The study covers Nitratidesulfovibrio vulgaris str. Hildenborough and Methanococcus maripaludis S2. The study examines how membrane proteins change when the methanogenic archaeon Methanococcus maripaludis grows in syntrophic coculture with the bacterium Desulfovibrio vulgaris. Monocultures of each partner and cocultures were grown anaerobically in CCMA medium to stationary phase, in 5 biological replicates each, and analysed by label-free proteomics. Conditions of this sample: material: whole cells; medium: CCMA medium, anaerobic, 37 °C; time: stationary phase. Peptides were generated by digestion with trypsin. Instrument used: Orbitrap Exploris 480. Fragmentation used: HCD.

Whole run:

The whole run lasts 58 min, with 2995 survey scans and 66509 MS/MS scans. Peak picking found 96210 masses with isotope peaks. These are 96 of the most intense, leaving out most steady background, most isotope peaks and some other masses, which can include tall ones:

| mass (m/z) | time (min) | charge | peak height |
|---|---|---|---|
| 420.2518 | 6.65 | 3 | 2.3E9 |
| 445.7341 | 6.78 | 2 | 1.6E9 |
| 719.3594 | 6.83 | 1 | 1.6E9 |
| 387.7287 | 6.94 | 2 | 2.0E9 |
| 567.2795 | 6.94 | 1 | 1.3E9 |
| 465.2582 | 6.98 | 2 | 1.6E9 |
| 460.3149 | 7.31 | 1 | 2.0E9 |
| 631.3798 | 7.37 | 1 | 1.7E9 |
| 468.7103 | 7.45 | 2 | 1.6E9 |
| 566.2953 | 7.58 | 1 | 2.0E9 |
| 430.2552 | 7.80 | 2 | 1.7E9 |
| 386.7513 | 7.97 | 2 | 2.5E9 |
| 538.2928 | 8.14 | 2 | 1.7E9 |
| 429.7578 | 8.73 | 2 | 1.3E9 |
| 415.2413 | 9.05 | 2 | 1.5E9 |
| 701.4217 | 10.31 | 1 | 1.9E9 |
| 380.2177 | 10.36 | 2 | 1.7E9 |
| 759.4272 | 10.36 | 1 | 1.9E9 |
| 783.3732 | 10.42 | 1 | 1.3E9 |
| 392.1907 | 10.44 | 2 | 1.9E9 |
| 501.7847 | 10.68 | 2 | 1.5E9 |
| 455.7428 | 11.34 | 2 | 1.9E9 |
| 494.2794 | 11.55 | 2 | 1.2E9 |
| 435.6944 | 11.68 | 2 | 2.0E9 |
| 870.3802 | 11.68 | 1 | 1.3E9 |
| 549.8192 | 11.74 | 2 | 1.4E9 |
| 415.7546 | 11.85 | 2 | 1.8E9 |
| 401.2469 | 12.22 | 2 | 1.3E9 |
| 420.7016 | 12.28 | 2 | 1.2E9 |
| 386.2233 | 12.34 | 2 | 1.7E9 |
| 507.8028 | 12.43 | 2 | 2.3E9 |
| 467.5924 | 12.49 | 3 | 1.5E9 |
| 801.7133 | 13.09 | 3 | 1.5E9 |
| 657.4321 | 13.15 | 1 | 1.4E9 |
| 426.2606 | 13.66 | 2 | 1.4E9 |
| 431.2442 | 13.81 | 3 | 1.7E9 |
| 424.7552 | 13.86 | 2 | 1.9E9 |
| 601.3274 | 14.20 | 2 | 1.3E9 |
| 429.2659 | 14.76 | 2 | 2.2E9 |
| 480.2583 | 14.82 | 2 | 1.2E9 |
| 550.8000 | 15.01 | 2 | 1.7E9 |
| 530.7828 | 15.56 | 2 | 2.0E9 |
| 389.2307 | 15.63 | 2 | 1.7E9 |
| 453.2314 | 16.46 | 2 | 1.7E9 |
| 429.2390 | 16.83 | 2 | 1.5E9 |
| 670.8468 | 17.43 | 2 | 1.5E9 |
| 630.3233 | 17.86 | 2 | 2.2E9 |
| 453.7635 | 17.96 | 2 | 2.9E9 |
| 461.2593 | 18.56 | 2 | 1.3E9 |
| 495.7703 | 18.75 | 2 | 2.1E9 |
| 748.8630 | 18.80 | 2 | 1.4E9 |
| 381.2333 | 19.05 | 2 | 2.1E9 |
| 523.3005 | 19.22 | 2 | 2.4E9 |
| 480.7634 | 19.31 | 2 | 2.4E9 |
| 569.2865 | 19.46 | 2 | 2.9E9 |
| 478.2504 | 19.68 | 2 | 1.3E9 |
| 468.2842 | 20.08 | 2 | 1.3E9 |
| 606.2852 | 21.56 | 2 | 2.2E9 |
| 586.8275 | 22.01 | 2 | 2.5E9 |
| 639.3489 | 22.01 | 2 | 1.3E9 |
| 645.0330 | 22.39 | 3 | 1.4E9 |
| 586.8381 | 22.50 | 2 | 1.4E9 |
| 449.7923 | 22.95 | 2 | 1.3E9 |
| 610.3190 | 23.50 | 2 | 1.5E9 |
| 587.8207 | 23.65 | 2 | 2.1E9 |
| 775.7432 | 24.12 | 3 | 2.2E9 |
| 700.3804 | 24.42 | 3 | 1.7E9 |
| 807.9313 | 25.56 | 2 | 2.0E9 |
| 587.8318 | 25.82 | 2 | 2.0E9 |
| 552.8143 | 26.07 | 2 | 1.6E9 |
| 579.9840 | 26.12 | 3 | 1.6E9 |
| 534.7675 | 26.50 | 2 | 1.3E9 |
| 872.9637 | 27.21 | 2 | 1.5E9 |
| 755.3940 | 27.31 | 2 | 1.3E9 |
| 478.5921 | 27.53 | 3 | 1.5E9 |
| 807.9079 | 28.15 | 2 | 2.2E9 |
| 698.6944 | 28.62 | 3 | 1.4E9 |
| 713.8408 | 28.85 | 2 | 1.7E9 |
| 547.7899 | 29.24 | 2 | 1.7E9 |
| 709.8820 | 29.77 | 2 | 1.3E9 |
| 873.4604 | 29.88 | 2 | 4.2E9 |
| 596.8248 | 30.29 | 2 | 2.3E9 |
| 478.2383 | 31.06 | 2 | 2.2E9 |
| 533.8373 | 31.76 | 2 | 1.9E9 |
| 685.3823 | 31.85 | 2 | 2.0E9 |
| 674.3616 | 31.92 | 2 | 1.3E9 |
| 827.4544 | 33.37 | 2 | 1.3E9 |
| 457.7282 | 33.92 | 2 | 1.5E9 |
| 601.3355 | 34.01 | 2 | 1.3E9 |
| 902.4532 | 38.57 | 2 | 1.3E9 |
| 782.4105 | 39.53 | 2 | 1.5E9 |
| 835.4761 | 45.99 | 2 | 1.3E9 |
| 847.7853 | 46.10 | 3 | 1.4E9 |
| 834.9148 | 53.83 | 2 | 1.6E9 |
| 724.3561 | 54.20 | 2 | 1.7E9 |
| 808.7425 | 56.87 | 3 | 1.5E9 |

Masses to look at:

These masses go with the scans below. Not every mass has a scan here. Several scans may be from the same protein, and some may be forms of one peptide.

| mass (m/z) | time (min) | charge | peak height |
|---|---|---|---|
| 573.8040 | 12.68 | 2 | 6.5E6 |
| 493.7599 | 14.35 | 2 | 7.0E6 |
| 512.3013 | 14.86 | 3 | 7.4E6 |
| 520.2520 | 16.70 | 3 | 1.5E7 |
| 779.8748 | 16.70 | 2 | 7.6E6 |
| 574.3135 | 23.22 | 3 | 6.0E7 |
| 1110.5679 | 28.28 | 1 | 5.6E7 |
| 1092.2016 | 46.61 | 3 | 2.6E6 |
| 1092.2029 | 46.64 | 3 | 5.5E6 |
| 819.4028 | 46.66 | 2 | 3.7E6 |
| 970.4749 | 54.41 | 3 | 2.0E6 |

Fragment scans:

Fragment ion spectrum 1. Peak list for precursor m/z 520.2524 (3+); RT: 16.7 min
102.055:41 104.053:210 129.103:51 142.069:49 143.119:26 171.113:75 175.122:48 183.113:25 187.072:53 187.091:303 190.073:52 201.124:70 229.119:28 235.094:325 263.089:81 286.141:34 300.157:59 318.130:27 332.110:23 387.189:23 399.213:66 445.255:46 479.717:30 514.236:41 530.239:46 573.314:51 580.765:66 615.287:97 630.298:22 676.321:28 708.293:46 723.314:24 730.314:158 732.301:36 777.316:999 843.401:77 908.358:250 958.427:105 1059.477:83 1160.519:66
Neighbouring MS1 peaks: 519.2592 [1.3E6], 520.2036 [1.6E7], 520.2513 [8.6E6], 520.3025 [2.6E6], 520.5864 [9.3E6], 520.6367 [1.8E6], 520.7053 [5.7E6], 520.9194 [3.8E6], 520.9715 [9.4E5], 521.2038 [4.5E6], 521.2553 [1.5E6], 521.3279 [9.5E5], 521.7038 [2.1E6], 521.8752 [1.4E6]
First choice: LGEVTTDLDTDSHR
Assignment confidence: near certain
Protein: Methyl-accepting chemotaxis protein (DVU_0344, Q72F70, Nitratidesulfovibrio vulgaris)
Matched peaks:
Imm-E 102.055
a2 143.119
b2 171.113
y1 175.122
GEV internal 286.141
b3 300.157
TTD internal 318.130
DTD internal 332.110
GEVT internal 387.189
y3 399.213
y8^2+ 479.717
y4 514.236
y9^2+ 530.239
y10^2+ 580.765
y5 615.287
y11^2+ 630.298
y6 730.314
y7 843.401
y8 958.427
y9 1059.477

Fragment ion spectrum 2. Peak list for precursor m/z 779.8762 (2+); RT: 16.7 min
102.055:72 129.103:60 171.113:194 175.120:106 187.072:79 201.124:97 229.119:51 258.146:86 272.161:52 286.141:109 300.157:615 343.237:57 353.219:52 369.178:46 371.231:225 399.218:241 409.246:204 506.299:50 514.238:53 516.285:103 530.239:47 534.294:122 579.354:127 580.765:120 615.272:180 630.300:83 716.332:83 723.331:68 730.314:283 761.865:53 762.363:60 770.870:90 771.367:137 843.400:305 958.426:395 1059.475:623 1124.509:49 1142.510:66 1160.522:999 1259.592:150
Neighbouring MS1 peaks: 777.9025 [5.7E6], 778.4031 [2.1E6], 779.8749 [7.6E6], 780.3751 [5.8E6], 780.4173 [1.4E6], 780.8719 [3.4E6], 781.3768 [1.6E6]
Same neutral mass as scan 1, at another charge and at about the same time. Shared peaks include scan 1's y4, y6, y7, y8, y9, y9^2+, y10^2+ and y11^2+.
First choice: LGEVTTDLDTDSHR
Assignment confidence: near certain
Protein: Methyl-accepting chemotaxis protein (DVU_0344, Q72F70, Nitratidesulfovibrio vulgaris)
Matched peaks:
Imm-E 102.055
b2 171.113
y1 175.120
GE internal 187.072
VT internal 201.124
EV internal 229.119
a3 272.161
GEV internal 286.141
b3 300.157
y4 514.238
y9^2+ 530.239
y10^2+ 580.765
y11^2+ 630.300
y13^2+ 723.331
y6 730.314
precursor-H2O^2+ 770.870
precursor-NH3^2+ 771.367
y7 843.400
y8 958.426
y9 1059.475
y11 1259.592

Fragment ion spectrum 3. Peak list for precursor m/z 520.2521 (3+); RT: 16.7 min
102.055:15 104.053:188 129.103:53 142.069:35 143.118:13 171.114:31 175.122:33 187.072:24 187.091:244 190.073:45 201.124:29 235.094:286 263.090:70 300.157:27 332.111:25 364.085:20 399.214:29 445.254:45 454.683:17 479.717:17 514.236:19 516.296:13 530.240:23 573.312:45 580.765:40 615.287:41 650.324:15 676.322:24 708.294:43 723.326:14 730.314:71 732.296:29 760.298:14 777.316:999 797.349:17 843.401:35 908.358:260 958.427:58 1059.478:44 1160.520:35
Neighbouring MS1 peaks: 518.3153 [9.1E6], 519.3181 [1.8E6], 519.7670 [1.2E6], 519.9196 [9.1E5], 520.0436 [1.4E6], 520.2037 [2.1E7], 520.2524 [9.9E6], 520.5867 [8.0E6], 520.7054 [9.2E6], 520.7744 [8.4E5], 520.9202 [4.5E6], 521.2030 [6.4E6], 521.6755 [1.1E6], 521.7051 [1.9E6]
Same precursor as scan 1 and at about the same time. Shared peaks include that scan's y5, y6, y7, y8, y8^2+, y9, y9^2+ and y10^2+.
First choice: LGEVTTDLDTDSHR
Assignment confidence: near certain
Protein: Methyl-accepting chemotaxis protein (DVU_0344, Q72F70, Nitratidesulfovibrio vulgaris)
Matched peaks:
Imm-E 102.055
a2 143.118
b2 171.114
y1 175.122
b3 300.157
y3 399.214
y8^2+ 479.717
y4 514.236
y9^2+ 530.240
y10^2+ 580.765
y5 615.287
y13^2+ 723.326
y6 730.314
y7 843.401
y8 958.427
y9 1059.478

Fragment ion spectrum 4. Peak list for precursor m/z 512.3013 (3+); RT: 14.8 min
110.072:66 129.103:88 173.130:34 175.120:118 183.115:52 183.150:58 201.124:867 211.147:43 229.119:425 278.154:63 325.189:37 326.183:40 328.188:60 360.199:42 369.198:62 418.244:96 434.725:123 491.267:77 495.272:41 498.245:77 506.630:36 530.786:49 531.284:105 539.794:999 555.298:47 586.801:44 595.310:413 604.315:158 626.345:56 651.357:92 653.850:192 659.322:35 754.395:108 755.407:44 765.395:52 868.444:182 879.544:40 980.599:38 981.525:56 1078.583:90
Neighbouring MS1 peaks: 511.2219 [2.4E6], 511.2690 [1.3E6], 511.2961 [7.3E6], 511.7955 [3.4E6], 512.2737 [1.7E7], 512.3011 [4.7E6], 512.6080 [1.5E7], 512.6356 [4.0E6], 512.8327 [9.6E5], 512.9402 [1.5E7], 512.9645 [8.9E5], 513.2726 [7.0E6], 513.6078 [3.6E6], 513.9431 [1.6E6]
First choice: SIVRPLAAATHAATR
Assignment confidence: very likely
Protein: Methyl-accepting chemotaxis protein (DVU_0344, Q72F70, Nitratidesulfovibrio vulgaris)
Matched peaks:
Imm-H 110.072
a2 173.130
y1 175.120
b2-H2O 183.115
b2 201.124
y5^2+ 278.154
y4 418.244
precursor-NH3^3+ 506.630
y5 555.298
b9 879.544
b10 980.599

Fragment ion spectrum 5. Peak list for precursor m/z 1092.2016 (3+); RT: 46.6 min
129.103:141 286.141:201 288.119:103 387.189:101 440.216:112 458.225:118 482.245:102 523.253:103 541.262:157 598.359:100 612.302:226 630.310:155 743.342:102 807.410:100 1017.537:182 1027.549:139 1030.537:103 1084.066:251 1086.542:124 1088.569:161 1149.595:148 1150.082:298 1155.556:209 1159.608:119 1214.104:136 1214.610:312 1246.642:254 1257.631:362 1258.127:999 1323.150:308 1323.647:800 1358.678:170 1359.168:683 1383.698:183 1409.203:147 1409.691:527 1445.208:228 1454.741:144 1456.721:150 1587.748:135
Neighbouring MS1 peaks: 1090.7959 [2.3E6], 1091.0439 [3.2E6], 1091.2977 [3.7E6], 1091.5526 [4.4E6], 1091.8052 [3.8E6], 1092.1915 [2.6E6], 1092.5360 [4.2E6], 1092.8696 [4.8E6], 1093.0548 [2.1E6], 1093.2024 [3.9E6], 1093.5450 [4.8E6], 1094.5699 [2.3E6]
First choice: VGETATAMSQ(+0.98)MNATVLDVAHSAAGAAEQTALTR
Assignment confidence: likely
Next best: VGETATAMSQMN(+0.98)ATVLDVAHSAAGAAEQTALTR (long shot)
Too few site-determining ions to place the modification firmly.
Protein: Methyl-accepting chemotaxis protein (DVU_0344, Q72F70, Nitratidesulfovibrio vulgaris)
Matched peaks, taking the likeliest candidate:
a2 129.103
b3 286.141
GET internal 288.119
b4 387.189
b5-H2O 440.216
b5 458.225
b6-H2O 541.262
b7-H2O 612.302
b7 630.310
b8-H2O 743.342
y10 1017.537
y22^2+ 1084.066
y11 1088.569
y23^2+ 1149.595
y12 1159.608
y24^2+ 1214.104
y24^2+ isotope 1214.610
y13 1246.642
y25^2+ 1257.631
y25^2+ isotope 1258.127
y26^2+ 1323.150
y26^2+ isotope 1323.647
y27^2+ 1358.678
y14 1383.698
y28^2+ 1409.203
y15 1454.741

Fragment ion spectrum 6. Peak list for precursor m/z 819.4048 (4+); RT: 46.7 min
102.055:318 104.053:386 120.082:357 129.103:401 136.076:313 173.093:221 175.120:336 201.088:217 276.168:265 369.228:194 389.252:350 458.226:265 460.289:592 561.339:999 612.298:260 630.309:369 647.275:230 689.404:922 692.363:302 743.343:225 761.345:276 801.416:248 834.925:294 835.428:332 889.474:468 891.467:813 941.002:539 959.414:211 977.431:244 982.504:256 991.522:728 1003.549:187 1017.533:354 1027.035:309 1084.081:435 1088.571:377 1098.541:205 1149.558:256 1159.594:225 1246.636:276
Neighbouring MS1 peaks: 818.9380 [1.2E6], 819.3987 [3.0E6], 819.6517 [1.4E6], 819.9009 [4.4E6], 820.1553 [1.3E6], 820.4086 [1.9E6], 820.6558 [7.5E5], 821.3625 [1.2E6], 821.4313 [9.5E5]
First choice: VGETATAMSQ(+0.98)MNATVLDVAHSAAGAAEQTALTR
Assignment confidence: toss-up
Next best: VGETATAMSQMNATVLDVAHSAAGAAEQTALTR selected as M+1 (long shot); VGETATAMSQMN(+0.98)ATVLDVAHSAAGAAEQTALTR (long shot)
A deamidated peptide is hard to tell from a heavier isotope of the unmodified one.
Protein: Methyl-accepting chemotaxis protein (DVU_0344, Q72F70, Nitratidesulfovibrio vulgaris)
Matched peaks, taking the likeliest candidate:
Imm-E 102.055
Imm-M 104.053
a2 129.103
TA internal 173.093
y1 175.120
AE internal 201.088
y2 276.168
y3 389.252
b5 458.226
y4 460.289
y5 561.339
b7-H2O 612.298
b7 630.309
y6 689.404
y14^2+ 692.363
b8-H2O 743.343
b8 761.345
y7-NH3 801.416
y17^2+ 834.925
y17^2+ isotope 835.428
y8 889.474
y18^2+ 891.467
y19^2+ 941.002
b10-H2O 959.414
b10 977.431
y20-H2O^2+ 982.504
y20^2+ 991.522
y10 1017.533
y21^2+ 1027.035
y11 1088.571
y23^2+ 1149.558
y12 1159.594
y13 1246.636

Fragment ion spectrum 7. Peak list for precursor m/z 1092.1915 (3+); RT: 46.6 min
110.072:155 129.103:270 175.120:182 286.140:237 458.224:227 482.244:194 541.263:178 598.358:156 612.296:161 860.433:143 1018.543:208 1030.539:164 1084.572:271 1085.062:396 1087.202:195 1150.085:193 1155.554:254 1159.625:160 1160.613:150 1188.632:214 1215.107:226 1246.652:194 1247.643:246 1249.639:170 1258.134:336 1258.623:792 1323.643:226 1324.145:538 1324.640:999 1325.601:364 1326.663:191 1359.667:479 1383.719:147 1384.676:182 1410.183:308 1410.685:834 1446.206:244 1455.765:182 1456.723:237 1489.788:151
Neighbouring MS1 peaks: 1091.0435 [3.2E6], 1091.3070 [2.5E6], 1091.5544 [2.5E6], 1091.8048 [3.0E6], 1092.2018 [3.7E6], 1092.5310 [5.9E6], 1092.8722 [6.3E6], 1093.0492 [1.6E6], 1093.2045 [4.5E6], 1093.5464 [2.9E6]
First choice: VGETATAMSQMNATVLDVAHSAAGAAEQ(+0.98)TALTR
Assignment confidence: long shot
Next best: VGETATAMSQMN(+0.98)ATVLDVAHSAAGAAEQTALTR (long shot)
Too few site-determining ions to place the modification firmly.
Protein: Methyl-accepting chemotaxis protein (DVU_0344, Q72F70, Nitratidesulfovibrio vulgaris), if the peptide is right
Matched peaks, taking the likeliest candidate:
Imm-H 110.072
a2 129.103
y1 175.120
b3 286.140
b5 458.224
b6-H2O 541.263
b7-H2O 612.296
y21-H2O^2+ 1018.543
y22^2+ 1084.572
y23^2+ 1150.085
y12 1160.613
y13 1247.643
y14 1384.676

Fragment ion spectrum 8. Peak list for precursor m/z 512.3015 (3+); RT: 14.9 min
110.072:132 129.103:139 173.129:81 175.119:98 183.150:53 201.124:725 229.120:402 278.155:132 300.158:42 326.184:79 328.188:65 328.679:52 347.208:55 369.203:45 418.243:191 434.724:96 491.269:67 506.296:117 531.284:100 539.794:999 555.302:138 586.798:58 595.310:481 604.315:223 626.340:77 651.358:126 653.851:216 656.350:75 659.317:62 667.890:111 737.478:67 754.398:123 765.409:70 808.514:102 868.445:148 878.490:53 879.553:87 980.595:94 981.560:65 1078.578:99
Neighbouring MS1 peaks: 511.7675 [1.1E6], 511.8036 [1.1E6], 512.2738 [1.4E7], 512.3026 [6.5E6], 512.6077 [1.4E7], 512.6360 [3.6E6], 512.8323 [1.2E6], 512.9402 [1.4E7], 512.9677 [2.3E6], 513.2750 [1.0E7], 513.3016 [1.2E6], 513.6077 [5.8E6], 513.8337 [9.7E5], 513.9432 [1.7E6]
The same precursor as scan 4 and at about the same time. The peaks in common include scan 4's b2, b9, b10, y1, y4, y5 and y5^2+.
First choice: SIVRPLAAATHAATR
Assignment confidence: near certain
Protein: Methyl-accepting chemotaxis protein (DVU_0344, Q72F70, Nitratidesulfovibrio vulgaris)
Matched peaks:
Imm-H 110.072
a2 173.129
y1 175.119
b2 201.124
y5^2+ 278.155
y6^2+ 328.679
y3 347.208
y4 418.243
precursor-H2O^3+ 506.296
y5 555.302
y6 656.350
y13^2+ 667.890
b7 737.478
b8 808.514
b9 879.553
b10 980.595

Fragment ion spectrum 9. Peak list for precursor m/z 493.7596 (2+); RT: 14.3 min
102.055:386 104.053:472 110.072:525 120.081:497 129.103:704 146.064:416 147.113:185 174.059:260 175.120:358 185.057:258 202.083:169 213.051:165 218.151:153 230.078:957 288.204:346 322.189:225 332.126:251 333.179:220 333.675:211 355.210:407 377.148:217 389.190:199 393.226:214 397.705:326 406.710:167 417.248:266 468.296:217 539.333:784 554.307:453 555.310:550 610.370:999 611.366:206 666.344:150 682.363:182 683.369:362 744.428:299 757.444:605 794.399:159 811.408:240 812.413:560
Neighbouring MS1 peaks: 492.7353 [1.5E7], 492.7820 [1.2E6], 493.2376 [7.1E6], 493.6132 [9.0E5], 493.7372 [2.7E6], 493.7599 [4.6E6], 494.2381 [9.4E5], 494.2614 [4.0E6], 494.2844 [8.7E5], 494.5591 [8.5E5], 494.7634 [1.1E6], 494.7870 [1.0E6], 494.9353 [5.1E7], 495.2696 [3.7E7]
First choice: DNFAALHAK
Assignment confidence: near certain
Protein: Methyl-accepting chemotaxis protein (DVU_0344, Q72F70, Nitratidesulfovibrio vulgaris)
Matched peaks:
Imm-H 110.072
Imm-F 120.081
y1-H2O 129.103
y1 147.113
a2 202.083
b2-NH3 213.051
y2 218.151
b2 230.078
ALH internal 322.189
y3 355.210
b3 377.148
AALH internal 393.226
y4 468.296
y5 539.333
y6 610.370
y7 757.444

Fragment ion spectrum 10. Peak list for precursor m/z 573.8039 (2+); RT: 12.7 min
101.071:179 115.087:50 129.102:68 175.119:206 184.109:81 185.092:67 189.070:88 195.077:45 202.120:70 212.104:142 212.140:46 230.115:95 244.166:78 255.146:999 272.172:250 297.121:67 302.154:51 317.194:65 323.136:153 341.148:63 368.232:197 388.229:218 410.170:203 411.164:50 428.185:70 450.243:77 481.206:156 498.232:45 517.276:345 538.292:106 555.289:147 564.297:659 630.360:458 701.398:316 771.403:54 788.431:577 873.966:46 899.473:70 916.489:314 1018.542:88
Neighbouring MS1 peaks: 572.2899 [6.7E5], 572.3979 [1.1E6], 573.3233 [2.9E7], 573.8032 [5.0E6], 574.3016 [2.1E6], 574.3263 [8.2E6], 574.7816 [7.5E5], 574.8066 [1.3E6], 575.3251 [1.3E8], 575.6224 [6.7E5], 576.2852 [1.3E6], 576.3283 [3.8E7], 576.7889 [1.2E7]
First choice: QTQSALEAAAR selected as M+1
Assignment confidence: near certain
Protein: Methyl-accepting chemotaxis protein (DVU_0344, Q72F70, Nitratidesulfovibrio vulgaris)
Matched peaks:
a1 101.071
y1 175.119
a2 202.120
b2-H2O 212.104
b2 230.115
y3 317.194
b3-NH3 341.148
y4 388.229
b4-NH3 428.185
b5-H2O 498.232
y5 517.276
precursor-H2O^2+ 564.297
y6 630.360
y7 701.398
y8-NH3 771.403
y8 788.431
y9-NH3 899.473
y9 916.489

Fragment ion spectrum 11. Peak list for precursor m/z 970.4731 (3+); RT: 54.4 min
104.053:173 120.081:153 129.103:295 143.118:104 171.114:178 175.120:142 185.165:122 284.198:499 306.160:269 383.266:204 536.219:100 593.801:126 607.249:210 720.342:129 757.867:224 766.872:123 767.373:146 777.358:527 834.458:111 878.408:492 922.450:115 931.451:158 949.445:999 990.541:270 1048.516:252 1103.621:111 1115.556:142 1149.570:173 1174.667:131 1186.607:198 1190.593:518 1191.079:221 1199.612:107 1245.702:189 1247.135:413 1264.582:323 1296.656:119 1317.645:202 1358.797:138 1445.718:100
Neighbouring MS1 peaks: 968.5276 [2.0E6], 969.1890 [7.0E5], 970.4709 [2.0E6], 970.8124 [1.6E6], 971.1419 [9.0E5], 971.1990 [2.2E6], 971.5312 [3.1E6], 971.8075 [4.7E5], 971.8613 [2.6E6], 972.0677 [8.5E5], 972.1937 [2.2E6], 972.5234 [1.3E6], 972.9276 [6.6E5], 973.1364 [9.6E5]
First choice: EGVDSVKATLDAMQSLDTVATGLADDMR
Assignment confidence: near certain
Protein: Methyl-accepting chemotaxis protein (DVU_0344, Q72F70, Nitratidesulfovibrio vulgaris)
Matched peaks:
Imm-M 104.053
VA-CO internal 143.118
VA internal 171.114
y1 175.120
y2 306.160
y4 536.219
b12^2+ 593.801
y5 607.249
y6 720.342
b15-H2O^2+ 757.867
b15^2+ 766.872
b15^2+ isotope 767.373
y7 777.358
y8 878.408
b18-H2O^2+ 922.450
b18^2+ 931.451
y9 949.445
y10 1048.516
b11 1115.556
y11 1149.570
b12 1186.607
y12 1264.582
b13 1317.645
b14 1445.718

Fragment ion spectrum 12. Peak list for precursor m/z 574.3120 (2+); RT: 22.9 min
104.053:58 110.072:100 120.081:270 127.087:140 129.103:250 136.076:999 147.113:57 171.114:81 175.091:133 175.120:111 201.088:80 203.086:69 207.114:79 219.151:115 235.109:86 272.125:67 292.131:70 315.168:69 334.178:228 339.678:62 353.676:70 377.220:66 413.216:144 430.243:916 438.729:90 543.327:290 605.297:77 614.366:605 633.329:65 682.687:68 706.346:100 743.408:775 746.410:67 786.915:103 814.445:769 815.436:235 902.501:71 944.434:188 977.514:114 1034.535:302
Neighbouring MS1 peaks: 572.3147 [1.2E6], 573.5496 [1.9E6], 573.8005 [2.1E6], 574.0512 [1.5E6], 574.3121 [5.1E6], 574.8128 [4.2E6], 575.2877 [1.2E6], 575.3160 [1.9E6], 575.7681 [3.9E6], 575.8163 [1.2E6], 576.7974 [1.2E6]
First choice: LGYAEAIPGTR
Assignment confidence: near certain
Protein: Methyl-accepting chemotaxis protein (DVU_0344, Q72F70, Nitratidesulfovibrio vulgaris)
Matched peaks:
Imm-Y 136.076
b2 171.114
y1 175.120
AE internal 201.088
YA-CO internal 207.114
YA internal 235.109
AEA internal 272.125
GYA internal 292.131
b3 334.178
y4-NH3 413.216
y4 430.243
y5 543.327
b6 605.297
y6 614.366
y7 743.408
y8 814.445
b8 815.436
y9 977.514
y10 1034.535

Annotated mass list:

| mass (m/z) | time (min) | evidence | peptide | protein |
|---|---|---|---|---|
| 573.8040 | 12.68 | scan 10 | QTQSALEAAAR selected as M+1 | Methyl-accepting chemotaxis protein (Q72F70) |
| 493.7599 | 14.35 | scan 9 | DNFAALHAK | Methyl-accepting chemotaxis protein (Q72F70) |
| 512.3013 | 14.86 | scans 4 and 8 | SIVRPLAAATHAATR | Methyl-accepting chemotaxis protein (Q72F70) |
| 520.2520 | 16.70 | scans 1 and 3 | LGEVTTDLDTDSHR | Methyl-accepting chemotaxis protein (Q72F70) |
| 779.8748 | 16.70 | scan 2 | LGEVTTDLDTDSHR | Methyl-accepting chemotaxis protein (Q72F70) |
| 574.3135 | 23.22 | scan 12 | LGYAEAIPGTR | Methyl-accepting chemotaxis protein (Q72F70) |
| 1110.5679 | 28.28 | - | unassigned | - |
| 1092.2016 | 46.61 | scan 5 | VGETATAMSQ(+0.98)MNATVLDVAHSAAGAAEQTALTR (site uncertain) | Methyl-accepting chemotaxis protein (Q72F70) |
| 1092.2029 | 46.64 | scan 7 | VGETATAMSQMNATVLDVAHSAAGAAEQ(+0.98)TALTR (only a guess) | Methyl-accepting chemotaxis protein (Q72F70), if the peptide is right |
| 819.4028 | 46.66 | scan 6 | VGETATAMSQ(+0.98)MNATVLDVAHSAAGAAEQTALTR (uncertain) | Methyl-accepting chemotaxis protein (Q72F70) |
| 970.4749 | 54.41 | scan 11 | EGVDSVKATLDAMQSLDTVATGLADDMR | Methyl-accepting chemotaxis protein (Q72F70) |

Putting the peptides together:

- Scans 1, 2, 3, 4, 5, 6, 8, 9, 10, 11 and 12: 7 peptides of Methyl-accepting chemotaxis protein (DVU_0344, Q72F70, Nitratidesulfovibrio vulgaris). These scans cover residues 202-212, 268-282, 316-324, 331-341, 363-376, 395-427 and 432-459 of its 642 residues. Scan 7 may belong here too.